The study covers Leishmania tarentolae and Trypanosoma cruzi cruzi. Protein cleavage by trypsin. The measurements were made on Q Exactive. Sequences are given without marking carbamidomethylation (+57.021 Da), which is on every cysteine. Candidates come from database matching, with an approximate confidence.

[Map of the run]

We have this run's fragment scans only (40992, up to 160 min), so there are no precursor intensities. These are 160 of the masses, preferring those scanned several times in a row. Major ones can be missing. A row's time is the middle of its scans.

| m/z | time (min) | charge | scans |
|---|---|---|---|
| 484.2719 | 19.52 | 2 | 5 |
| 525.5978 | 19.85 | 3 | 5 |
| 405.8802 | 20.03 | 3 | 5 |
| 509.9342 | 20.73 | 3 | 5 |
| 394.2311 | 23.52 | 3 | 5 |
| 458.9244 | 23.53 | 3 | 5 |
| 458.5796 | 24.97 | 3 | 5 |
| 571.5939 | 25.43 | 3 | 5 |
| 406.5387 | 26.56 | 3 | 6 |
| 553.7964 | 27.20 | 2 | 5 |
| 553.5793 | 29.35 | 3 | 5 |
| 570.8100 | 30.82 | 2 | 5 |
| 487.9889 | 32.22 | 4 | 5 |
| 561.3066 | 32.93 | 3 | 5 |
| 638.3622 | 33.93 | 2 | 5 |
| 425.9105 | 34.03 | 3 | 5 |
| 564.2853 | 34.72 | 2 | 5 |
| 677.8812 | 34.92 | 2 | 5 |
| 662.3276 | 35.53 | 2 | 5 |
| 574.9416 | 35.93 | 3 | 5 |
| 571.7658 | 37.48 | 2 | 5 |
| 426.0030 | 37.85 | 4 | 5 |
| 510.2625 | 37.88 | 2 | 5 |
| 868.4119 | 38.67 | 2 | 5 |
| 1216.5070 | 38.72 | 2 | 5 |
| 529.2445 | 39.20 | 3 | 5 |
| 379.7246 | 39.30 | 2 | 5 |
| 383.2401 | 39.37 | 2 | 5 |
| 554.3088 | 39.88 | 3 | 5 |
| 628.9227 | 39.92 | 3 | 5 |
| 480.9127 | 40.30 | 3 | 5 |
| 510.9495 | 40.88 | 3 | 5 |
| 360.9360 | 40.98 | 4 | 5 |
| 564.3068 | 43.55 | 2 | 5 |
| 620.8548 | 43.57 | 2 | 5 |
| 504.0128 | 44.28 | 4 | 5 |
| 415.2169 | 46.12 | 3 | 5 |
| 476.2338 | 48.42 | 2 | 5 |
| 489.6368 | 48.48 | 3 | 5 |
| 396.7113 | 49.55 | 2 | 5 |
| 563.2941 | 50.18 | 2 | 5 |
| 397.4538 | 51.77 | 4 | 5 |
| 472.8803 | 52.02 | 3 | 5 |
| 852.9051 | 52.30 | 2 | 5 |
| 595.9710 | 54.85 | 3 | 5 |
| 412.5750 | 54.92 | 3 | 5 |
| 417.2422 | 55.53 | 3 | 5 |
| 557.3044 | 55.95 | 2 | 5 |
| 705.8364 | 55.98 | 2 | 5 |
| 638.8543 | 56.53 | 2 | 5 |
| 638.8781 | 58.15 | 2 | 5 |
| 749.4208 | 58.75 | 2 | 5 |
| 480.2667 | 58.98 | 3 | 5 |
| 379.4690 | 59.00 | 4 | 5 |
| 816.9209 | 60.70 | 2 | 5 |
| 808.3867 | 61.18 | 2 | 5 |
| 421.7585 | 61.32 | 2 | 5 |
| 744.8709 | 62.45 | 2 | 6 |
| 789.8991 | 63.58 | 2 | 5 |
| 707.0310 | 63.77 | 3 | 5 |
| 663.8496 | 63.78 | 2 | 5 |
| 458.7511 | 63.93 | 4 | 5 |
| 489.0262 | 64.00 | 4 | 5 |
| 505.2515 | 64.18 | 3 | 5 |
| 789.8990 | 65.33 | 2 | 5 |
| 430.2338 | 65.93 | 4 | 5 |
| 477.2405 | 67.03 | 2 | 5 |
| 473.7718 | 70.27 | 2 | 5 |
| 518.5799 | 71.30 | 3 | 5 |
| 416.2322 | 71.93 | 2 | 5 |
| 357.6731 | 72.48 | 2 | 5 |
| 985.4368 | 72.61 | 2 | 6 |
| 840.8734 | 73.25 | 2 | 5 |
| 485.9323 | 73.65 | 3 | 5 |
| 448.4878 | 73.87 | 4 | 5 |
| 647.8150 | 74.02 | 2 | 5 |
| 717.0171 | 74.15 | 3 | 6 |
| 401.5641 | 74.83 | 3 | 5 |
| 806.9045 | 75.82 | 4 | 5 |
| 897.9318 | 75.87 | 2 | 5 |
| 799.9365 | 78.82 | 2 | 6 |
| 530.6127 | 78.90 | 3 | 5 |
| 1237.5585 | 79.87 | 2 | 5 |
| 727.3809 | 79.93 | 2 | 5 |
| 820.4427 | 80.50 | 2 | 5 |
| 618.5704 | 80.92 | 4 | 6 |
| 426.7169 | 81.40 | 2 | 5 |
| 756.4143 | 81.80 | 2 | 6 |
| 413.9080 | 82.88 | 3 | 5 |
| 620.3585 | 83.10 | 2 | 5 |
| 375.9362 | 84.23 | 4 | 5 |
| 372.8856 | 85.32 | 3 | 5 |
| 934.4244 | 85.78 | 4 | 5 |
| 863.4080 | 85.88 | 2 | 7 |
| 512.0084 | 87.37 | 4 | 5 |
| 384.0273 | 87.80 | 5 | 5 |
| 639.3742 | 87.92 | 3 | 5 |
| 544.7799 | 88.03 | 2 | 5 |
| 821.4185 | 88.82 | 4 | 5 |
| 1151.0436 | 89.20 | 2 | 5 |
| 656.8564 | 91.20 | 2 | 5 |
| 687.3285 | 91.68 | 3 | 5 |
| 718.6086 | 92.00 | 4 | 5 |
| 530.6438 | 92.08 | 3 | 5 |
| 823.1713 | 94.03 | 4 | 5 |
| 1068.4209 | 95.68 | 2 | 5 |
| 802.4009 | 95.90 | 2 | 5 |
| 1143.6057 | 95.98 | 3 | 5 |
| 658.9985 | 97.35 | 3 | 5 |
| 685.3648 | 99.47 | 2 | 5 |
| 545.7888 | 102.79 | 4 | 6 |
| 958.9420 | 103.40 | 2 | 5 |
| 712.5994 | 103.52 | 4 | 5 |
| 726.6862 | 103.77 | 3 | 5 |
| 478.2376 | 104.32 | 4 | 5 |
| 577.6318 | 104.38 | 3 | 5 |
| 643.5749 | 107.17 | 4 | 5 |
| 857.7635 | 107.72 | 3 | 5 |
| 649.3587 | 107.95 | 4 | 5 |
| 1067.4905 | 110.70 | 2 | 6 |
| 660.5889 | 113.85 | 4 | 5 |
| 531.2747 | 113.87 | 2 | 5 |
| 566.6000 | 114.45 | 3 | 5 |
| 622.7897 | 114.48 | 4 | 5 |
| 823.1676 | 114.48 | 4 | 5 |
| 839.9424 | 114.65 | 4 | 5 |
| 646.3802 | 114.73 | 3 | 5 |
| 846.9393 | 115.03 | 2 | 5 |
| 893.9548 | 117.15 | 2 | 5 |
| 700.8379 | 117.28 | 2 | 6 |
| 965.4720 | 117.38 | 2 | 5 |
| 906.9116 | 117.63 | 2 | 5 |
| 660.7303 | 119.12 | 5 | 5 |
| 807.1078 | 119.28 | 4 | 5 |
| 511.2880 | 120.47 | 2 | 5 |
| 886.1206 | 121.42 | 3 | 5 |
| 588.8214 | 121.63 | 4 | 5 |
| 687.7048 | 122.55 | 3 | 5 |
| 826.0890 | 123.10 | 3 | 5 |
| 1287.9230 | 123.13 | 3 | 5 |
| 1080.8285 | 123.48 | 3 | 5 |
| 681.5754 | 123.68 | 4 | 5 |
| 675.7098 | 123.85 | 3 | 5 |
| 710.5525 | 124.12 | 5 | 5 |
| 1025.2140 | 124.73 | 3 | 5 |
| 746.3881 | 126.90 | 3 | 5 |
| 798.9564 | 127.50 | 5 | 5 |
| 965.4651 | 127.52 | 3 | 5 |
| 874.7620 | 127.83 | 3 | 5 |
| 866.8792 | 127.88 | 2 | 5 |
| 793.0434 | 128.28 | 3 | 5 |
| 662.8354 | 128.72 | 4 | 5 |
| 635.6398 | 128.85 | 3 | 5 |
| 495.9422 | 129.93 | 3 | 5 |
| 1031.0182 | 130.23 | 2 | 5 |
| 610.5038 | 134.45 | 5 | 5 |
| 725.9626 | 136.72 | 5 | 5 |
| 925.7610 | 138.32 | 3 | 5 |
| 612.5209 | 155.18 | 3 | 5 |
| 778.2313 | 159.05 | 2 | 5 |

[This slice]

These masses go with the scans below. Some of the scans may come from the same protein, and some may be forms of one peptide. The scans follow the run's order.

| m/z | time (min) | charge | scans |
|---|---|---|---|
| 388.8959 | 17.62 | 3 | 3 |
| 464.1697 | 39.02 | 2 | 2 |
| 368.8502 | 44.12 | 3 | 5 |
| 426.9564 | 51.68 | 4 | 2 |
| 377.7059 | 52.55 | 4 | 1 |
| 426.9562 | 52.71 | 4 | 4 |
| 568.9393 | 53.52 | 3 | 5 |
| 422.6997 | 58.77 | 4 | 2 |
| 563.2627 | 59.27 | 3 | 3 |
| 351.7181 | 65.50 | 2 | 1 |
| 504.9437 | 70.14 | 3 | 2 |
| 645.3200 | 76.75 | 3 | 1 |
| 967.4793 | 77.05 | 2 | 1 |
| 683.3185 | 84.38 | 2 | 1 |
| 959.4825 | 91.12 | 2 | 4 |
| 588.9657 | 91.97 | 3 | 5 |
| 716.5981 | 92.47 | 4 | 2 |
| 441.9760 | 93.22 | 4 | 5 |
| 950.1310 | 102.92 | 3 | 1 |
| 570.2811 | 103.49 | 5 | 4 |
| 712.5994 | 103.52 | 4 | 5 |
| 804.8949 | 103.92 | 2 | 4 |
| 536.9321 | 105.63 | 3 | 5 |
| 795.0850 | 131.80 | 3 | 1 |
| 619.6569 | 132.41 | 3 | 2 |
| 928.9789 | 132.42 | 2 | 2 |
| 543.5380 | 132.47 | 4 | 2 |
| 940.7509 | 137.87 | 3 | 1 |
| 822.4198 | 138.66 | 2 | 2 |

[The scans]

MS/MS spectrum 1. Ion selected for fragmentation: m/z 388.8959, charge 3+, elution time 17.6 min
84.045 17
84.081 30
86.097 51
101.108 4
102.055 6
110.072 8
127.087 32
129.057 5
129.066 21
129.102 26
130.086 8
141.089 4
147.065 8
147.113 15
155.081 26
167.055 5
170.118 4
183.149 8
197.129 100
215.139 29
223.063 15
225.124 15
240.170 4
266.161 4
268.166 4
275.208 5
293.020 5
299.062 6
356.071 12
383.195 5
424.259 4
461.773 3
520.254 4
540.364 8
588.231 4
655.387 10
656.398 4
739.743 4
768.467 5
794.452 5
Call: EIGPIDHKKK
Confidence: confident
Alternatives: none close
Source protein: Uncharacterized protein (LtaPh_1015100, A0A640KAA9)
Assigned peaks: 84.05 immonium E-H2O, 84.08 immonium K-NH3, 86.10 immonium L/I, 101.11 immonium K, 102.06 a(1), 110.07 immonium H, 129.10 y(1)-H2O, 130.09 y(1)-NH3, 147.11 y(1), 215.14 a(2), 225.12 b(2)-H2O, 268.17 int IGP, 275.21 y(2), 383.20 int GPID, 424.26 y(7)-H2O 2+, 461.77 y(8) 2+, 540.36 y(4), 655.39 y(5), 768.47 y(6)

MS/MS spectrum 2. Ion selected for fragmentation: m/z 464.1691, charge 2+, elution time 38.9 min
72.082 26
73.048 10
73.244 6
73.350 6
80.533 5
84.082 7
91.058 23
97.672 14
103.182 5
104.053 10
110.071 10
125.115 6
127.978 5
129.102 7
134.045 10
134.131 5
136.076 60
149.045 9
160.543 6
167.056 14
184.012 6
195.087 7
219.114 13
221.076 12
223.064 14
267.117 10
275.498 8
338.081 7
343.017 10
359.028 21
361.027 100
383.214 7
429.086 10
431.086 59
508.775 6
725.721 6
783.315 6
Call: unknown

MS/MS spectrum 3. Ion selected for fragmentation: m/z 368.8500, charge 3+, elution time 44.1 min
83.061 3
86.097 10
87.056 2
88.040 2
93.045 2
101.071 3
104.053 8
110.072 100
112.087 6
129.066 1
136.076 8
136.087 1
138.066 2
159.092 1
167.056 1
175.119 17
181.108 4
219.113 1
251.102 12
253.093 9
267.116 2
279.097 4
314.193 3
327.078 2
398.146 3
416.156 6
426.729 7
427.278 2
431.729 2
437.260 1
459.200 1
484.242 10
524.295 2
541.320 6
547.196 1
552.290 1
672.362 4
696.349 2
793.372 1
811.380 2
Call: HDYMNIRR
Confidence: confident
Alternatives: none close
Source protein: Uncharacterized protein (LtaPh_1015100, A0A640KAA9)
Assigned peaks: 86.10 immonium L/I, 87.06 immonium N, 88.04 immonium D, 104.05 immonium M, 110.07 immonium H, 112.09 immonium R-NH3, 136.08 immonium Y, 175.12 y(1), 251.10 int DY-CO, 253.09 b(2), 279.10 int DY, 314.19 y(2)-NH3, 398.15 b(3)-H2O, 416.16 b(3), 426.73 y(6) 2+, 427.28 y(3)-NH3, 484.24 y(7) 2+, 541.32 y(4)-NH3, 547.20 b(4), 672.36 y(5)-NH3

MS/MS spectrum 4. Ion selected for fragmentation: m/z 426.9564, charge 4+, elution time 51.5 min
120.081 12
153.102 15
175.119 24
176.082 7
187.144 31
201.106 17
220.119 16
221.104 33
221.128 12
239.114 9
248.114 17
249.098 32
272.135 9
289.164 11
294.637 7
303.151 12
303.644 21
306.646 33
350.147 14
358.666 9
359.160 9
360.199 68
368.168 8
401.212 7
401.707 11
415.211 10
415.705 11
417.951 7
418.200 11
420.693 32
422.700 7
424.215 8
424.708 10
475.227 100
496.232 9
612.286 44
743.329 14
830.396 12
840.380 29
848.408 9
Call: QHTFHTLPMHDANR
Confidence: confident
Alternatives: none close
Source protein: Uncharacterized protein (LtaPh_1015100, A0A640KAA9)
Assigned peaks: 120.08 immonium F, 175.12 y(1), 221.10 int HT-H2O, 239.11 int HT, 248.11 b(2)-H2O, 249.10 b(2)-NH3, 272.14 y(2)-NH3, 289.16 y(2), 306.65 y(5) 2+, 350.15 b(3)-NH3, 360.20 y(3), 368.17 b(6)-NH3 2+, 420.69 y(7) 2+, 422.70 prec-NH3 4+, 424.22 b(7)-H2O 2+, 424.71 b(7)-NH3 2+, 475.23 y(4), 496.23 b(4)-H2O, 612.29 y(5), 743.33 y(6), 840.38 y(7), 848.41 b(7)-NH3

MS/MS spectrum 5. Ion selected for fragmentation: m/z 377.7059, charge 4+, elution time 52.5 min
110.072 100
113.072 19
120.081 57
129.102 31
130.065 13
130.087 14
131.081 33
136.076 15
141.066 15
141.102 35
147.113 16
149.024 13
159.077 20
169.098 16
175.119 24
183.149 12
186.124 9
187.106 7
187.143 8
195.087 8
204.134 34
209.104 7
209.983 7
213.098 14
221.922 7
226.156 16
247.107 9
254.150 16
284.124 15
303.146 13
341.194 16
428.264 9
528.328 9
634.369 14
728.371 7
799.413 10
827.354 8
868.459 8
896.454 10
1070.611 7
Call: no confident match

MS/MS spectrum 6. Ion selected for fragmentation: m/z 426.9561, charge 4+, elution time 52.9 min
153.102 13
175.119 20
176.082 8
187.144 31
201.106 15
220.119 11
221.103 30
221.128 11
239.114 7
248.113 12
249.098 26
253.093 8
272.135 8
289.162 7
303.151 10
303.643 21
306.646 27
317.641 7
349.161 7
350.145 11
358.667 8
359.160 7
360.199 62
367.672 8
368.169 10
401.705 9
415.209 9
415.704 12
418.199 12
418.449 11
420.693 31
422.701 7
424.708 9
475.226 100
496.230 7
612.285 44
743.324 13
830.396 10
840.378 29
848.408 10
Same precursor as scan 4. Recurring here: that scan's y(2), y(3), y(4), y(5), y(5) 2+, y(6), y(7) and y(7) 2+.
Call: QHTFHTLPMHDANR
Confidence: confident
Alternatives: none close
Source protein: Uncharacterized protein (LtaPh_1015100, A0A640KAA9)
Assigned peaks: 175.12 y(1), 221.10 int HT-H2O, 239.11 int HT, 248.11 b(2)-H2O, 249.10 b(2)-NH3, 253.09 int HD, 272.14 y(2)-NH3, 289.16 y(2), 306.65 y(5) 2+, 317.64 b(5)-NH3 2+, 349.16 b(3)-H2O, 350.15 b(3)-NH3, 360.20 y(3), 367.67 b(6)-H2O 2+, 420.69 y(7) 2+, 422.70 prec-NH3 4+, 424.71 b(7)-NH3 2+, 475.23 y(4), 496.23 b(4)-H2O, 612.29 y(5), 743.32 y(6), 840.38 y(7), 848.41 b(7)-NH3

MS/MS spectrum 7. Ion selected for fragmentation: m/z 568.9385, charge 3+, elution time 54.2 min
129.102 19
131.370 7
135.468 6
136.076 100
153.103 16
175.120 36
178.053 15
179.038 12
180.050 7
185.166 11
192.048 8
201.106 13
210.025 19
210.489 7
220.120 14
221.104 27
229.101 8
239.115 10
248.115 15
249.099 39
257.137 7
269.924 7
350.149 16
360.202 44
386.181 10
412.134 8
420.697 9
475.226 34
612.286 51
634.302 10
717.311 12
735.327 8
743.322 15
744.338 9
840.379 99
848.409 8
The same neutral mass as scan 6, in a different charge state. Shared peaks include that scan's y(1), y(3), y(4), y(5), y(6), y(7) and y(7) 2+.
Call: QHTFHTLPMHDANR
Confidence: probable
Alternatives: none close
Source protein: Uncharacterized protein (LtaPh_1015100, A0A640KAA9)
Assigned peaks: 175.12 y(1), 201.11 int PM-CO, 221.10 int HT-H2O, 229.10 int PM, 239.12 int HT, 248.12 b(2)-H2O, 249.10 b(2)-NH3, 350.15 b(3)-NH3, 360.20 y(3), 386.18 int HTF, 420.70 y(7) 2+, 475.23 y(4), 612.29 y(5), 735.33 b(6)-NH3, 743.32 y(6), 840.38 y(7), 848.41 b(7)-NH3

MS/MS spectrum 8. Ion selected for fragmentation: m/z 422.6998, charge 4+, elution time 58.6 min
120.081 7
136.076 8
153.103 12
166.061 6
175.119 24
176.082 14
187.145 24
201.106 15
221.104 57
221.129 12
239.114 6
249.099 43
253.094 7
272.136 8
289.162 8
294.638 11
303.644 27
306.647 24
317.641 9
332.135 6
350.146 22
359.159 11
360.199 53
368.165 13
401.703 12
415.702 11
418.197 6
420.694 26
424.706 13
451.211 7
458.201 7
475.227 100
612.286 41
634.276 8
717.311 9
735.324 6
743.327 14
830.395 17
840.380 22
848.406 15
Compared with scan 7, this peptide measures about 17.02 Da lighter. Shared peaks include scan 7's y(1), y(3), y(4), y(5), y(6), y(7) and y(7) 2+.
Call: (pyro)-QHTFHTLPMHDANR
Confidence: confident
Alternatives: none close
Source protein: Uncharacterized protein (LtaPh_1015100, A0A640KAA9)
Assigned peaks: 120.08 immonium F, 175.12 y(1), 221.10 a(2), 239.11 int HT, 249.10 b(2), 253.09 int HD, 272.14 y(2)-NH3, 289.16 y(2), 306.65 y(5) 2+, 317.64 b(5) 2+, 332.14 b(3)-H2O, 350.15 b(3), 359.16 b(6)-H2O 2+, 360.20 y(3), 368.17 b(6) 2+, 415.70 b(7)-H2O 2+, 418.20 prec-H2O 4+, 420.69 y(7) 2+, 424.71 b(7) 2+, 458.20 y(4)-NH3, 475.23 y(4), 612.29 y(5), 634.28 b(5), 717.31 b(6)-H2O, 735.32 b(6), 743.33 y(6), 830.40 b(7)-H2O, 840.38 y(7), 848.41 b(7)

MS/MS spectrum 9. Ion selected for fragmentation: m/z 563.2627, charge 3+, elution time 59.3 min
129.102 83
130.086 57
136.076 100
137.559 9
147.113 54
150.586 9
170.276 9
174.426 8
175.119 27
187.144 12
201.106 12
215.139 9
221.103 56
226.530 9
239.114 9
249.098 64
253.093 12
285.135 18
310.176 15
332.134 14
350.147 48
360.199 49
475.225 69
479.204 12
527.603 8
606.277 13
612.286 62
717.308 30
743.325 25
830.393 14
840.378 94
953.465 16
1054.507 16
The same neutral mass as scan 8, in a different charge state. The peaks in common include scan 8's b(2), b(3), y(1), y(3), y(4), y(5), y(6) and y(7).
Call: (pyro)-QHTFHTLPMHDANR
Confidence: confident
Alternatives: none close
Source protein: Uncharacterized protein (LtaPh_1015100, A0A640KAA9)
Assigned peaks: 175.12 y(1), 187.14 int TL-CO, 215.14 int TL, 221.10 a(2), 239.11 int HT, 249.10 b(2), 253.09 int HD, 285.14 int FH, 332.13 b(3)-H2O, 350.15 b(3), 360.20 y(3), 475.23 y(4), 479.20 b(4)-H2O, 612.29 y(5), 717.31 b(6)-H2O, 743.33 y(6), 830.39 b(7)-H2O, 840.38 y(7), 953.47 y(8), 1054.51 y(9)

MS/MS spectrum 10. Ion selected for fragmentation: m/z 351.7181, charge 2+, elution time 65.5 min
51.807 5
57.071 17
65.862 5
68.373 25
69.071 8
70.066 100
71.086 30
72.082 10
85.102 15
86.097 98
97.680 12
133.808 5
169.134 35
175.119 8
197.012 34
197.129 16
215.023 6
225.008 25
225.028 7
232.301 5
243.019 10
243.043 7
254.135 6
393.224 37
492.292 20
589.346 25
Call: no peptide assigned

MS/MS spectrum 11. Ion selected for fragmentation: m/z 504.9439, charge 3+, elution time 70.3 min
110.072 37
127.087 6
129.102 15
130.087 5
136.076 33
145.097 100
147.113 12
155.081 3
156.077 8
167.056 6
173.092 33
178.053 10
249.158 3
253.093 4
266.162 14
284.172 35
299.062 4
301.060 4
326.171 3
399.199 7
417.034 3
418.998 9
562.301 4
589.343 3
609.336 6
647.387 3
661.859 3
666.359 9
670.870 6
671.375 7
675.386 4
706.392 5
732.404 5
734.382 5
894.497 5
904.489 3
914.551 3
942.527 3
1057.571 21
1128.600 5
Call: TAYLREIGPIDHK
Confidence: confident
Alternatives: none close
Source protein: Uncharacterized protein (LtaPh_1015100, A0A640KAA9)
Assigned peaks: 110.07 immonium H, 129.10 y(1)-H2O, 130.09 y(1)-NH3, 136.08 immonium Y, 145.10 a(2), 147.11 y(1), 155.08 b(2)-H2O, 173.09 b(2), 253.09 int DH, 266.16 y(2)-H2O, 284.17 y(2), 326.17 int PID, 399.20 y(3), 562.30 int YLRE, 589.34 y(10) 2+, 609.34 y(5), 661.86 y(11)-H2O 2+, 666.36 y(6), 670.87 y(11) 2+, 671.38 y(11) 2+ 13C, 706.39 y(12) 2+, 734.38 b(6), 904.49 b(8)

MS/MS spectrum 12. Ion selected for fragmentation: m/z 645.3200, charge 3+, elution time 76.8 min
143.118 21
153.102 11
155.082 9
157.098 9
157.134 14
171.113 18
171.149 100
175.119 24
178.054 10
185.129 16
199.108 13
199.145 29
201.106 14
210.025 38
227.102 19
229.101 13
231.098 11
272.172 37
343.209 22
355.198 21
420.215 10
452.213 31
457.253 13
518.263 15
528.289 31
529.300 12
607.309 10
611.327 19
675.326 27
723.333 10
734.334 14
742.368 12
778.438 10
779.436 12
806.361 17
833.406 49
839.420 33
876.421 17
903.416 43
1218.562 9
Call: VVPEKYTDVPMM(ox)ANPAR
Confidence: probable
Alternatives: none close
Source protein: Uncharacterized protein (LtaPh_1015100, A0A640KAA9)
Assigned peaks: 171.15 a(2), 175.12 y(1), 199.11 int PE-CO, 199.15 b(2), 201.11 int PM-CO, 227.10 int PE, 229.10 int PM, 343.21 y(3), 355.20 int PEK, 420.22 y(8)-CH4SO 2+, 452.21 y(8) 2+, 457.25 y(4), 518.26 int PEKY, 528.29 y(5), 611.33 y(6)-CH4SO, 675.33 y(6), 734.33 int PEKYTD, 742.37 y(7)-CH4SO, 806.36 y(7), 839.42 y(8)-CH4SO, 903.42 y(8), 1218.56 y(11)

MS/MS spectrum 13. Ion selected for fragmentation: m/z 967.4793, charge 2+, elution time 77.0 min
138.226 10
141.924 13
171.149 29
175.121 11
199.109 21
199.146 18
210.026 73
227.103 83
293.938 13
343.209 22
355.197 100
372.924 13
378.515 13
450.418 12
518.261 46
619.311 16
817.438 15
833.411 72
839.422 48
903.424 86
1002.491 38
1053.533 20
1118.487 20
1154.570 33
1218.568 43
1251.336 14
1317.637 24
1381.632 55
Same neutral mass as scan 12, in a different charge state and at about the same time. The peaks in common include scan 12's b(2), y(1), y(3), y(8) and y(11).
Call: VVPEKYTDVPMM(ox)ANPAR
Confidence: possible
Alternatives: VVPEKYTDVPM(ox)MANPAR - possible
Source protein: Uncharacterized protein (LtaPh_1015100, A0A640KAA9)
Assigned peaks (best match): 171.15 a(2), 175.12 y(1), 199.15 b(2), 343.21 y(3), 355.20 int PEK, 518.26 int PEKY, 619.31 int PEKYT, 839.42 y(8)-CH4SO, 903.42 y(8), 1002.49 y(9), 1154.57 y(11)-CH4SO, 1218.57 y(11), 1317.64 y(12)-CH4SO, 1381.63 y(12)

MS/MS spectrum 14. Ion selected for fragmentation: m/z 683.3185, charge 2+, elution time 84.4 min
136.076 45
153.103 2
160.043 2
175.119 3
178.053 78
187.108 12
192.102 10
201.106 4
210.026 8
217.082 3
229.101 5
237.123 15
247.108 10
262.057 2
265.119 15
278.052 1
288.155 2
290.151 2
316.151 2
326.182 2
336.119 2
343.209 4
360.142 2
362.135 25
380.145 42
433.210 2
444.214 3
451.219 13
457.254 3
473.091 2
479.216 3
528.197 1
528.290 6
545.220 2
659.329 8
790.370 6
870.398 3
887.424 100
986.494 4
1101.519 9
Against scan 12, this peptide measures about 568.32 Da lighter. Shared peaks include scan 12's y(1), y(3), y(4) and y(5).
Call: YTDVPMMANPAR
Confidence: confident
Alternatives: none close
Source protein: Uncharacterized protein (LtaPh_1015100, A0A640KAA9)
Assigned peaks: 136.08 immonium Y, 175.12 y(1), 201.11 int PM-CO, 217.08 int TD, 229.10 int PM, 237.12 a(2), 247.11 b(2)-H2O, 265.12 b(2), 316.15 int TDV, 326.18 y(3)-NH3, 343.21 y(3), 360.14 int PMM, 362.14 b(3)-H2O, 380.15 b(3), 444.21 y(8) 2+, 451.22 a(4), 457.25 y(4), 479.22 b(4), 528.29 y(5), 545.22 int PMMAN, 659.33 y(6), 790.37 y(7), 870.40 y(8)-NH3, 887.42 y(8), 986.49 y(9), 1101.52 y(10)

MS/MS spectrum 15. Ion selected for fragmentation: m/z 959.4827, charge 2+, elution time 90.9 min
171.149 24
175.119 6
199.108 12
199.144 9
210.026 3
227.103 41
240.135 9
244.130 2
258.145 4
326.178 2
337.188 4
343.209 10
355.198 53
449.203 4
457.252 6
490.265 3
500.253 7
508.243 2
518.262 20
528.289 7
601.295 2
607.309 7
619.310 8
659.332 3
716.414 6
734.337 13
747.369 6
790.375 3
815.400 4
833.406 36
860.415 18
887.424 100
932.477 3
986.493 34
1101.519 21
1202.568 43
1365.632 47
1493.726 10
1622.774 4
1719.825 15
Compared with scan 12, the neutral mass is about 15.99 Da lighter. Recurring here: scan 12's b(2), y(1), y(3), y(4) and y(5). Shifted by that mass: that scan's y(6) to 659.33, y(7) to 790.38, y(8) to 887.42, y(11) to 1202.57.
Call: VVPEKYTDVPMMANPAR
Confidence: confident
Alternatives: none close
Source protein: Uncharacterized protein (LtaPh_1015100, A0A640KAA9)
Assigned peaks: 171.15 a(2), 175.12 y(1), 199.11 int PE-CO, 199.14 b(2), 227.10 int PE, 240.14 int EK-H2O, 258.15 int EK, 337.19 int PEK-H2O, 343.21 y(3), 355.20 int PEK, 457.25 y(4), 508.24 int KYTD, 518.26 int PEKY, 528.29 y(5), 619.31 int PEKYT, 659.33 y(6), 734.34 int PEKYTD, 747.37 y(13) 2+, 790.38 y(7), 860.42 y(15) 2+, 887.42 y(8), 932.48 b(8), 986.49 y(9), 1101.52 y(10), 1202.57 y(11), 1365.63 y(12), 1493.73 y(13), 1622.77 y(14), 1719.83 y(15)

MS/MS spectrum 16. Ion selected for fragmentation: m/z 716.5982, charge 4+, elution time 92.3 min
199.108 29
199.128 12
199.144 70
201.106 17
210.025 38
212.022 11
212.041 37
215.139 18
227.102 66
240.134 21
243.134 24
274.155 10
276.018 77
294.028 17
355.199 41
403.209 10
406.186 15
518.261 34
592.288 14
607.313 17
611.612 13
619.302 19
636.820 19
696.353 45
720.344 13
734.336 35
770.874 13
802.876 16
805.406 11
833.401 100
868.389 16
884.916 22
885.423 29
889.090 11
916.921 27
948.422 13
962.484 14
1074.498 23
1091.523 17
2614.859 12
Call: VVPEKYTDVPMM(ox)ANPARHDYMNIR
Confidence: probable
Alternatives: none close
Source protein: Uncharacterized protein (LtaPh_1015100, A0A640KAA9)
Assigned peaks: 199.14 b(2), 355.20 int PEK, 406.19 y(6) 2+, 518.26 int PEKY, 611.61 y(15) 3+, 636.82 y(10) 2+, 696.35 y(5), 720.34 y(12)-H2O 2+, 734.34 int PEKYTD, 770.87 y(13)-CH4SO 2+, 802.88 y(13) 2+, 868.39 y(14) 2+, 884.92 y(15)-CH4SO 2+, 885.42 y(15)-CH4SO 2+ 13C, 889.09 y(22) 3+, 916.92 y(15) 2+, 948.42 y(7), 1074.50 y(18) 2+

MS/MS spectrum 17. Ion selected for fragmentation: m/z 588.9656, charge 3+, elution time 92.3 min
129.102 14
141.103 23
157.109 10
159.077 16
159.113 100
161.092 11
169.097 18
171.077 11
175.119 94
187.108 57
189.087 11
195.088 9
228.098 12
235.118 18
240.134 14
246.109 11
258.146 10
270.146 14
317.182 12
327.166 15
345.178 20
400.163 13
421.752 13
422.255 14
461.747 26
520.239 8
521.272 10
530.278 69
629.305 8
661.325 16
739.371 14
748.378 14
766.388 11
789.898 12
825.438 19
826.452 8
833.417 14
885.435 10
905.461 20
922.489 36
Call: VSTGVFDHPPFSYRR
Confidence: confident
Alternatives: none close
Source protein: Uncharacterized protein (LtaPh_1015100, A0A640KAA9)
Assigned peaks: 157.11 y(1)-H2O, 159.08 int TG, 159.11 a(2), 161.09 int ST-CO, 169.10 b(2)-H2O, 171.08 int ST-H2O, 175.12 y(1), 187.11 b(2), 189.09 int ST, 228.10 int STG-H2O, 235.12 int HP, 240.13 int TGV-H2O, 246.11 int STG, 258.15 int TGV, 270.15 b(3)-H2O, 317.18 a(4), 327.17 b(4)-H2O, 345.18 b(4), 400.16 int FDH, 461.75 y(7) 2+, 521.27 y(8)-H2O 2+, 530.28 y(8) 2+, 661.33 y(10) 2+, 739.37 y(12) 2+, 748.38 int PPFSYR, 789.90 y(13) 2+, 825.44 y(6), 833.42 y(14) 2+, 905.46 y(7)-NH3, 922.49 y(7)

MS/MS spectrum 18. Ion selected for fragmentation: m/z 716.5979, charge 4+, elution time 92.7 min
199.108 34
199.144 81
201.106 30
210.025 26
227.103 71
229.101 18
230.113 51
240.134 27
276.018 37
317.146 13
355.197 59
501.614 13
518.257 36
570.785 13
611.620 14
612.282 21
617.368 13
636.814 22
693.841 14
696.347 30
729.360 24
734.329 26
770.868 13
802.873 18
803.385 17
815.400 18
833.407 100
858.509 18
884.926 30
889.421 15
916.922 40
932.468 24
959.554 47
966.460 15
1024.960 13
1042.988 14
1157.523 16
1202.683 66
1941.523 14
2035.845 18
The same precursor as scan 16 and at about the same time. The peaks in common include scan 16's b(2), y(5), y(10) 2+, y(13) 2+, y(15) 2+ and y(15) 3+.
Call: VVPEKYTDVPMM(ox)ANPARHDYMNIR
Confidence: likely
Alternatives: VVPEKYTDVPM(ox)MANPARHDYMNIR - unlikely
Source protein: Uncharacterized protein (LtaPh_1015100, A0A640KAA9)
Assigned peaks (best match): 199.14 b(2), 355.20 int PEK, 518.26 int PEKY, 611.62 y(15) 3+, 636.81 y(10) 2+, 693.84 y(11) 2+, 696.35 y(5), 729.36 y(12) 2+, 802.87 y(13) 2+, 884.93 y(15)-CH4SO 2+, 916.92 y(15) 2+, 932.47 b(8), 966.46 y(16) 2+, 1157.52 b(20)-NH3 2+

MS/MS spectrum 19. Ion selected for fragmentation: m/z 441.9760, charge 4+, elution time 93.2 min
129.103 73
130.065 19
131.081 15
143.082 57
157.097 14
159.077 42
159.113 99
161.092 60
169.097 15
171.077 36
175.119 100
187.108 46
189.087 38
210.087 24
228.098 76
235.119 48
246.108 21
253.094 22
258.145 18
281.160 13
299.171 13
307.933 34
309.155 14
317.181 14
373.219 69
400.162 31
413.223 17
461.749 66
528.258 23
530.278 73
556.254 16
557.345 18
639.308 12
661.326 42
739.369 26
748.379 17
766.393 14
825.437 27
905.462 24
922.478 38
The same neutral mass as scan 17, in a different charge state. Shared peaks include scan 17's b(2), y(1), y(6), y(7) 2+, y(8) 2+, y(10) 2+ and y(12) 2+.
Call: VSTGVFDHPPFSYRR
Confidence: confident
Alternatives: none close
Source protein: Uncharacterized protein (LtaPh_1015100, A0A640KAA9)
Assigned peaks: 129.10 int GV-CO, 131.08 int TG-CO, 157.10 int GV, 159.08 int TG, 159.11 a(2), 161.09 int ST-CO, 169.10 b(2)-H2O, 171.08 int ST-H2O, 175.12 y(1), 187.11 b(2), 189.09 int ST, 228.10 int STG-H2O, 235.12 int HP, 246.11 int STG, 253.09 int DH, 258.15 int TGV, 400.16 int FDH, 413.22 y(6) 2+, 461.75 y(7) 2+, 530.28 y(8) 2+, 661.33 y(10) 2+, 739.37 y(12) 2+, 748.38 int PPFSYR, 825.44 y(6), 905.46 y(7)-NH3

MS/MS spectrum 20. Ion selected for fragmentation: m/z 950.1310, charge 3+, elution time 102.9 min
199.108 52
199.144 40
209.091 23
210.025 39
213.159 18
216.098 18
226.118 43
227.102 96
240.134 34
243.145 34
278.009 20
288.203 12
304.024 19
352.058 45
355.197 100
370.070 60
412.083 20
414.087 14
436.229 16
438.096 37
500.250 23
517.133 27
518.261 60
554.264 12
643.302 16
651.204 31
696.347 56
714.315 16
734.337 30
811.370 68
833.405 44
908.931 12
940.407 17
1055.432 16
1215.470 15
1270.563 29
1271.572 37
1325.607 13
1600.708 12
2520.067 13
Call: VVPEKYTDVPMMANPARHDYMNIR selected as M+1
Confidence: possible
Alternatives: none close
Source protein: Uncharacterized protein (LtaPh_1015100, A0A640KAA9), if the peptide is right
Assigned peaks: 199.14 b(2), 288.20 y(2), 696.35 y(5), 811.37 y(6), 908.93 y(15) 2+, 1271.57 b(22)-H2O 2+

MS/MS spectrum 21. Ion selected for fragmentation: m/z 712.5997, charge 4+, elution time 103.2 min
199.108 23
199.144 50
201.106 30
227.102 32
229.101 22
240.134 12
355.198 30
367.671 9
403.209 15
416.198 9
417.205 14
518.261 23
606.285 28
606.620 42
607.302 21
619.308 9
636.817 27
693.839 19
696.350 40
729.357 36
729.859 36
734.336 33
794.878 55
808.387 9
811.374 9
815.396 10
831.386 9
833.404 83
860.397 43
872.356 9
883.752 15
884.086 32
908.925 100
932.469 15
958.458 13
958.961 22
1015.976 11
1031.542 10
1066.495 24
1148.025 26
Compared with scan 16, this peptide measures about 15.99 Da lighter. Shared peaks include scan 16's b(2), y(5) and y(10) 2+. Moved by the same mass, divided by the ion's charge: that scan's y(13) 2+ to 794.88, y(14) 2+ to 860.40, y(15) 2+ to 908.93, y(15) 3+ to 606.29, y(18) 2+ to 1066.50.
Call: VVPEKYTDVPMMANPARHDYMNIR
Confidence: confident
Alternatives: none close
Source protein: Uncharacterized protein (LtaPh_1015100, A0A640KAA9)
Assigned peaks: 199.11 int PE-CO, 199.14 b(2), 201.11 int PM-CO, 227.10 int PE, 229.10 int PM, 355.20 int PEK, 518.26 int PEKY, 606.29 y(15) 3+, 606.62 y(15) 3+ 13C, 619.31 int PEKYT, 636.82 y(10) 2+, 693.84 y(11) 2+, 696.35 y(5), 729.36 y(12) 2+, 729.86 y(12) 2+ 13C, 734.34 int PEKYTD, 794.88 y(13) 2+, 808.39 y(20) 3+, 811.37 y(6), 860.40 y(14) 2+, 883.75 y(22) 3+, 884.09 y(22) 3+ 13C, 908.93 y(15) 2+, 932.47 b(8), 958.46 y(16) 2+, 958.96 y(16) 2+ 13C, 1015.98 y(17) 2+, 1031.54 b(9), 1066.50 y(18) 2+, 1148.03 y(19) 2+

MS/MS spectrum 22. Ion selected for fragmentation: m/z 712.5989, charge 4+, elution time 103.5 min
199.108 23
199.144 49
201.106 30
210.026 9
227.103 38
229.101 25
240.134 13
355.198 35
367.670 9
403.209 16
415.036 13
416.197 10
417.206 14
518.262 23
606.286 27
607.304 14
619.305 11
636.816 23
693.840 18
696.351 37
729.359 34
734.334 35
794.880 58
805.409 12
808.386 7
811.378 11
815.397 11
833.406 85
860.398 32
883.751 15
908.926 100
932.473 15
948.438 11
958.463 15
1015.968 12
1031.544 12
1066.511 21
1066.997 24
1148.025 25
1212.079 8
Same precursor as scan 21 and at about the same time. The peaks in common include that scan's y(14) 2+, y(15) 2+, y(15) 3+, y(16) 2+, y(17) 2+, y(19) 2+, y(20) 3+ and y(22) 3+.
Call: VVPEKYTDVPMMANPARHDYMNIR
Confidence: confident
Alternatives: none close
Source protein: Uncharacterized protein (LtaPh_1015100, A0A640KAA9)
Assigned peaks: 199.11 int PE-CO, 199.14 b(2), 201.11 int PM-CO, 227.10 int PE, 229.10 int PM, 355.20 int PEK, 518.26 int PEKY, 606.29 y(15) 3+, 619.31 int PEKYT, 636.82 y(10) 2+, 693.84 y(11) 2+, 696.35 y(5), 729.36 y(12) 2+, 734.33 int PEKYTD, 794.88 y(13) 2+, 808.39 y(20) 3+, 811.38 y(6), 860.40 y(14) 2+, 883.75 y(22) 3+, 908.93 y(15) 2+, 932.47 b(8), 948.44 y(7), 958.46 y(16) 2+, 1015.97 y(17) 2+, 1031.54 b(9), 1148.03 y(19) 2+, 1212.08 y(20) 2+

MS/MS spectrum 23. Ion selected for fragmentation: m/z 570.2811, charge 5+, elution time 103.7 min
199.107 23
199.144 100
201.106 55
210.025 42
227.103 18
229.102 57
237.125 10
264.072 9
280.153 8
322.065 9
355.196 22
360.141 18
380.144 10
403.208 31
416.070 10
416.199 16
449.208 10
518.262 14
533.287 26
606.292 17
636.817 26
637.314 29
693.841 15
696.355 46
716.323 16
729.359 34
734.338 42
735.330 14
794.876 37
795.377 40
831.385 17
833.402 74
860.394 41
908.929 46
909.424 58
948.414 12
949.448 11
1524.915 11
The same neutral mass as scan 21, at another charge and at about the same time. Shared peaks include that scan's y(5), y(10) 2+, y(11) 2+, y(12) 2+, y(13) 2+, y(14) 2+, y(15) 2+ and y(15) 3+.
Call: VVPEKYTDVPMMANPARHDYMNIR
Confidence: probable
Alternatives: none close
Source protein: Uncharacterized protein (LtaPh_1015100, A0A640KAA9)
Assigned peaks: 199.14 b(2), 355.20 int PEK, 360.14 int PMM, 380.14 int YTD, 518.26 int PEKY, 533.29 y(4), 606.29 y(15) 3+, 636.82 y(10) 2+, 637.31 y(10) 2+ 13C, 693.84 y(11) 2+, 696.36 y(5), 729.36 y(12) 2+, 734.34 int PEKYTD, 794.88 y(13) 2+, 795.38 y(13) 2+ 13C, 860.39 y(14) 2+, 908.93 y(15) 2+, 909.42 y(15) 2+ 13C, 949.45 y(16)-H2O 2+

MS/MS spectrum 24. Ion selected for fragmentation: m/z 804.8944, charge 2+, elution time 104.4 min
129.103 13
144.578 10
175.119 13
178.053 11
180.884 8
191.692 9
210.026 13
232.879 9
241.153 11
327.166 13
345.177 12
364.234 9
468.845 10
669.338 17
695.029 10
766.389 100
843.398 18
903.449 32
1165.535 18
Relative to scan 17, the neutral mass is about 156.10 Da lighter. Shared peaks include scan 17's b(4) and y(1). Shifted by that mass: scan 17's y(6) to 669.34 (y(5) here), y(7) to 766.39 (y(6) here).
Call: VSTGVFDHPPFSYR
Confidence: probable
Alternatives: none close
Source protein: Uncharacterized protein (LtaPh_1015100, A0A640KAA9)
Assigned peaks: 175.12 y(1), 327.17 b(4)-H2O, 345.18 b(4), 669.34 y(5), 766.39 y(6), 843.40 b(8), 903.45 y(7), 1165.54 y(9)

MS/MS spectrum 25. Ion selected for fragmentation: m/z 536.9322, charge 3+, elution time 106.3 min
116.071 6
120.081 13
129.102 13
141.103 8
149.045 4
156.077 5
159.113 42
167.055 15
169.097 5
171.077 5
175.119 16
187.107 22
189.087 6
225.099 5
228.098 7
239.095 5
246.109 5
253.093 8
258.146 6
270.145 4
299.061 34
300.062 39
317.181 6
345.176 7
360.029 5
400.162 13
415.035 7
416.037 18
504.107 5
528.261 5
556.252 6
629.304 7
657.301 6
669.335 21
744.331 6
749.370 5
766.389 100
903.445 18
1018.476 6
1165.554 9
Same neutral mass as scan 24, at another charge, but 2 min later. Shared peaks include scan 24's b(4), y(1), y(5), y(6), y(7) and y(9).
Call: VSTGVFDHPPFSYR
Confidence: confident
Alternatives: none close
Source protein: Uncharacterized protein (LtaPh_1015100, A0A640KAA9)
Assigned peaks: 120.08 immonium F, 159.11 a(2), 169.10 b(2)-H2O, 171.08 int ST-H2O, 175.12 y(1), 187.11 b(2), 189.09 int ST, 225.10 int DH-CO, 228.10 int STG-H2O, 246.11 int STG, 253.09 int DH, 258.15 int TGV, 270.15 b(3)-H2O, 317.18 a(4), 345.18 b(4), 400.16 int FDH, 669.34 y(5), 749.37 y(6)-NH3, 766.39 y(6), 903.45 y(7), 1018.48 y(8), 1165.55 y(9)

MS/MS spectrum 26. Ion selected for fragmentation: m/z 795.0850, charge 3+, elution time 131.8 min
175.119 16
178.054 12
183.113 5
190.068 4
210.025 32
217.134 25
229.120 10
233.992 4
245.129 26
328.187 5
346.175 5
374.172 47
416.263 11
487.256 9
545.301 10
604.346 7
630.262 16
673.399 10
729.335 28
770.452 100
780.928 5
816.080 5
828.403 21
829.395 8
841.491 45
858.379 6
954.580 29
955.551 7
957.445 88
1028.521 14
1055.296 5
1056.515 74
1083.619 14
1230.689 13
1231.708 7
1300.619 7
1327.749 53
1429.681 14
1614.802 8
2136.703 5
Call: GRDWDVVEVPFELAPKELQR
Confidence: confident
Alternatives: none close
Source protein: Uncharacterized protein (LtaPh_1015100, A0A640KAA9)
Assigned peaks: 175.12 y(1), 217.13 int PF-CO, 229.12 int VE, 245.13 int PF, 328.19 int VVE, 374.17 int PFE, 416.26 y(3), 487.26 int PFEL, 545.30 y(4), 630.26 b(5), 673.40 y(5), 729.34 b(6), 770.45 y(6), 828.40 b(7), 841.49 y(7), 954.58 y(8), 957.45 b(8), 1028.52 a(9), 1056.52 b(9), 1083.62 y(9), 1230.69 y(10), 1327.75 y(11), 1429.68 b(12)

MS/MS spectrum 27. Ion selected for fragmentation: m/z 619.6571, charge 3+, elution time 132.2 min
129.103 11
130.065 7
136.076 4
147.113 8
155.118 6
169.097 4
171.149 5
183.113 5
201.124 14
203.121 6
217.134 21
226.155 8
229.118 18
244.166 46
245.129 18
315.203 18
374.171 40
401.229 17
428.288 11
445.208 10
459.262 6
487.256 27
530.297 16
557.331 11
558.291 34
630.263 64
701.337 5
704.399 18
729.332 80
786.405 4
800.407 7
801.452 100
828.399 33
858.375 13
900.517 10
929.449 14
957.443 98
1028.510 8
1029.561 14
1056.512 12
Compared with scan 26, the neutral mass is about 526.28 Da lighter. Shared peaks include scan 26's b(5), b(6), b(7), b(8) and b(9). Shifted by that mass: scan 26's y(5) to 147.11 (y(1) here), y(6) to 244.17 (y(2) here), y(7) to 315.20 (y(3) here), y(8) to 428.29 (y(4) here), y(9) to 557.33 (y(5) here).
Call: GRDWDVVEVPFELAPK
Confidence: confident
Alternatives: none close
Source protein: Uncharacterized protein (LtaPh_1015100, A0A640KAA9)
Assigned peaks: 129.10 y(1)-H2O, 147.11 y(1), 169.10 int AP, 201.12 int VE-CO, 217.13 int PF-CO, 226.16 y(2)-H2O, 229.12 int VE, 244.17 y(2), 245.13 int PF, 315.20 y(3), 374.17 int PFE, 401.23 y(7) 2+, 428.29 y(4), 487.26 int PFEL, 557.33 y(5), 558.29 int PFELA, 630.26 b(5), 701.34 a(6), 704.40 y(6), 729.33 b(6), 800.41 a(7), 801.45 y(7), 828.40 b(7), 900.52 y(8), 929.45 a(8), 957.44 b(8), 1028.51 a(9), 1029.56 y(9), 1056.51 b(9)

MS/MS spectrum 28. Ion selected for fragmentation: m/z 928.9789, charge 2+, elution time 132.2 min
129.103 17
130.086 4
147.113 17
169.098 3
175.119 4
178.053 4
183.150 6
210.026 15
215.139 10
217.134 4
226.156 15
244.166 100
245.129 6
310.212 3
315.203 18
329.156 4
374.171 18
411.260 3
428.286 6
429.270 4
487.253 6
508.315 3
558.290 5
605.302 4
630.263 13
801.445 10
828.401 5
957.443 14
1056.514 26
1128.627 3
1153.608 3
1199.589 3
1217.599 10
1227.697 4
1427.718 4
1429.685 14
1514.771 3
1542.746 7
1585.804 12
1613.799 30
Same neutral mass as scan 27, in a different charge state and at about the same time. Shared peaks include that scan's b(7), b(8), b(9), y(1), y(2), y(3), y(4) and y(7).
Call: GRDWDVVEVPFELAPK
Confidence: confident
Alternatives: none close
Source protein: Uncharacterized protein (LtaPh_1015100, A0A640KAA9)
Assigned peaks: 129.10 y(1)-H2O, 130.09 y(1)-NH3, 147.11 y(1), 169.10 int AP, 217.13 int PF-CO, 226.16 y(2)-H2O, 244.17 y(2), 245.13 int PF, 315.20 y(3), 329.16 b(3), 374.17 int PFE, 411.26 y(4)-NH3, 428.29 y(4), 487.25 int PFEL, 558.29 int PFELA, 630.26 b(5), 801.45 y(7), 828.40 b(7), 957.44 b(8), 1056.51 b(9), 1128.63 y(10), 1227.70 y(11), 1429.69 b(12), 1514.77 a(13), 1542.75 b(13), 1585.80 a(14), 1613.80 b(14)

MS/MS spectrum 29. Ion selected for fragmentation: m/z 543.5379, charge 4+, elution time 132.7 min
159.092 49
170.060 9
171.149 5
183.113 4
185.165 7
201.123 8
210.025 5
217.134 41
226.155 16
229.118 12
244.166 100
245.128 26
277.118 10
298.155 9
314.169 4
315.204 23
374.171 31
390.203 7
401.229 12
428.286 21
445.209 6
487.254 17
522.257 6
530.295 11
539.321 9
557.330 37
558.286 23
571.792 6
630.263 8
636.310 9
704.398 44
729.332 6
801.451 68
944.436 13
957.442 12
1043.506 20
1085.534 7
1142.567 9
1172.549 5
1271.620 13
Relative to scan 27, the neutral mass is about 314.17 Da heavier. Shared peaks include that scan's y(2), y(3), y(4), y(5), y(6), y(7) and y(7) 2+. Shifted by that mass: that scan's b(5) to 944.44 (b(7) here), b(6) to 1043.51 (b(8) here), b(7) to 1142.57 (b(9) here), b(8) to 1271.62 (b(10) here).
Call: WKGRDWDVVEVPFELAPK
Confidence: confident
Alternatives: none close
Source protein: Uncharacterized protein (LtaPh_1015100, A0A640KAA9)
Assigned peaks: 159.09 immonium W, 201.12 int VE-CO, 217.13 int PF-CO, 226.16 y(2)-H2O, 229.12 int VE, 244.17 y(2), 245.13 int PF, 277.12 int FE, 298.16 b(2)-NH3, 314.17 int DVV, 315.20 y(3), 374.17 int PFE, 390.20 int FEL, 401.23 y(7) 2+, 428.29 y(4), 487.25 int PFEL, 522.26 b(8) 2+, 539.32 y(5)-H2O, 557.33 y(5), 571.79 b(9) 2+, 636.31 b(10) 2+, 704.40 y(6), 801.45 y(7), 944.44 b(7), 1043.51 b(8), 1142.57 b(9), 1271.62 b(10)

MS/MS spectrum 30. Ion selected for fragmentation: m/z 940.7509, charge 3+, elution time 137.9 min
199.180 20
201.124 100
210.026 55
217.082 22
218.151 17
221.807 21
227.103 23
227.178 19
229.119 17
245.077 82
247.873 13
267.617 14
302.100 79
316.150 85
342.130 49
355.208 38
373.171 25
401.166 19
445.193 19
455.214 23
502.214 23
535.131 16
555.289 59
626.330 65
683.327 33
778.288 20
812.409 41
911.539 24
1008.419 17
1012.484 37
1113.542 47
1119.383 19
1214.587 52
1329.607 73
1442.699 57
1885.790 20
Call: unassigned

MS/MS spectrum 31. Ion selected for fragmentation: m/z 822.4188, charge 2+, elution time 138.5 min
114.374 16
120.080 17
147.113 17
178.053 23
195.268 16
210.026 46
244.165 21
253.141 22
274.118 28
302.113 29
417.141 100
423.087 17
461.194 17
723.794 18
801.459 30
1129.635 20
Compared with scan 28, the neutral mass is about 213.12 Da lighter. Shared peaks include that scan's y(1), y(2) and y(7). Shifted by that mass: scan 28's b(5) to 417.14 (b(3) here).
Call: DWDVVEVPFELAPK
Confidence: probable
Alternatives: none close
Source protein: Uncharacterized protein (LtaPh_1015100, A0A640KAA9)
Assigned peaks: 120.08 immonium F, 147.11 y(1), 244.17 y(2), 274.12 a(2), 302.11 b(2), 417.14 b(3), 801.46 y(7)

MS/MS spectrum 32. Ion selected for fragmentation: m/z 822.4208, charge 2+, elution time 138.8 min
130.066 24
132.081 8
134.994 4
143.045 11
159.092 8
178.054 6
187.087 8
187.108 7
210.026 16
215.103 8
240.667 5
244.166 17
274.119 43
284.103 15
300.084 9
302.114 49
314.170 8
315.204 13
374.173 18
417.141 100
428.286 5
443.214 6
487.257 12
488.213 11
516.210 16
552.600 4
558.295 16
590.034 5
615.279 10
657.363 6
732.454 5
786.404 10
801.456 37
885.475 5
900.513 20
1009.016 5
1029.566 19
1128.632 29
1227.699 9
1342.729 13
The same precursor as scan 31 and at about the same time. Shared peaks include that scan's b(2), b(3), y(2) and y(7).
Call: DWDVVEVPFELAPK
Confidence: confident
Alternatives: none close
Source protein: Uncharacterized protein (LtaPh_1015100, A0A640KAA9)
Assigned peaks: 159.09 immonium W, 187.11 int DV-CO, 215.10 int DV, 244.17 y(2), 274.12 a(2), 284.10 b(2)-H2O, 302.11 b(2), 314.17 int DVV, 315.20 y(3), 374.17 int PFE, 417.14 b(3), 428.29 y(4), 443.21 int DVVE, 487.26 int PFEL, 488.21 a(4), 516.21 b(4), 558.30 int PFELA, 615.28 b(5), 801.46 y(7), 900.51 y(8), 1029.57 y(9), 1128.63 y(10), 1227.70 y(11), 1342.73 y(12)

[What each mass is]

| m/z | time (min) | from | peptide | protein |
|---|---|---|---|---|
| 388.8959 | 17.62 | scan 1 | EIGPIDHKKK | Uncharacterized protein (A0A640KAA9) |
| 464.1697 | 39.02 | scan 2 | unknown | - |
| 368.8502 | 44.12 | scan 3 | HDYMNIRR | Uncharacterized protein (A0A640KAA9) |
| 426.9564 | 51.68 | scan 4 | QHTFHTLPMHDANR | Uncharacterized protein (A0A640KAA9) |
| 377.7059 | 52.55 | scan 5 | unknown | - |
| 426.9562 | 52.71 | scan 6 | QHTFHTLPMHDANR | Uncharacterized protein (A0A640KAA9) |
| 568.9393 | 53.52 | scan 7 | QHTFHTLPMHDANR | Uncharacterized protein (A0A640KAA9) |
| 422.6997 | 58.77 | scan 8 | (pyro)-QHTFHTLPMHDANR | Uncharacterized protein (A0A640KAA9) |
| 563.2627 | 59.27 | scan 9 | (pyro)-QHTFHTLPMHDANR | Uncharacterized protein (A0A640KAA9) |
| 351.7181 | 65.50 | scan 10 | unknown | - |
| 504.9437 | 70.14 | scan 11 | TAYLREIGPIDHK | Uncharacterized protein (A0A640KAA9) |
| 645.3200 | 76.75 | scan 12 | VVPEKYTDVPMM(ox)ANPAR | Uncharacterized protein (A0A640KAA9) |
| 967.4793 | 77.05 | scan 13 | VVPEKYTDVPMM(ox)ANPAR (site uncertain) | Uncharacterized protein (A0A640KAA9) |
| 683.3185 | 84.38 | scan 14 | YTDVPMMANPAR | Uncharacterized protein (A0A640KAA9) |
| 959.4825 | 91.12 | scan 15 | VVPEKYTDVPMMANPAR | Uncharacterized protein (A0A640KAA9) |
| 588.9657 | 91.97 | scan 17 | VSTGVFDHPPFSYRR | Uncharacterized protein (A0A640KAA9) |
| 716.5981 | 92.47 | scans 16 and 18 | VVPEKYTDVPMM(ox)ANPARHDYMNIR | Uncharacterized protein (A0A640KAA9) |
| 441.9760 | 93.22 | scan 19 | VSTGVFDHPPFSYRR | Uncharacterized protein (A0A640KAA9) |
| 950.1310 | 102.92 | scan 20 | VVPEKYTDVPMMANPARHDYMNIR selected as M+1 (uncertain) | Uncharacterized protein (A0A640KAA9), if the peptide is right |
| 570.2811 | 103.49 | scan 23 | VVPEKYTDVPMMANPARHDYMNIR | Uncharacterized protein (A0A640KAA9) |
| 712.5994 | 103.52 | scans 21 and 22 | VVPEKYTDVPMMANPARHDYMNIR | Uncharacterized protein (A0A640KAA9) |
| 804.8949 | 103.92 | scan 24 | VSTGVFDHPPFSYR | Uncharacterized protein (A0A640KAA9) |
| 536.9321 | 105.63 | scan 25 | VSTGVFDHPPFSYR | Uncharacterized protein (A0A640KAA9) |
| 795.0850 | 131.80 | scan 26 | GRDWDVVEVPFELAPKELQR | Uncharacterized protein (A0A640KAA9) |
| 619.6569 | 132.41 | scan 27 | GRDWDVVEVPFELAPK | Uncharacterized protein (A0A640KAA9) |
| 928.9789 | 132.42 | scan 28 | GRDWDVVEVPFELAPK | Uncharacterized protein (A0A640KAA9) |
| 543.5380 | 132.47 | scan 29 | WKGRDWDVVEVPFELAPK | Uncharacterized protein (A0A640KAA9) |
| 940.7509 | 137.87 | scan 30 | unknown | - |
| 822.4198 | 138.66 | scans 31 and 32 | DWDVVEVPFELAPK | Uncharacterized protein (A0A640KAA9) |

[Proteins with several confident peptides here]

- Scans 1, 3, 4, 6, 7, 8, 9, 11, 12, 13, 14, 15, 16, 17, 18, 19, 21, 22, 23, 24, 25, 26, 27, 28, 29, 31 and 32: 13 peptides of Uncharacterized protein (LtaPh_1015100, A0A640KAA9). These scans cover residues 84-112, 117-131 and 159-205 of its 245 residues. Scan 20 may belong here too.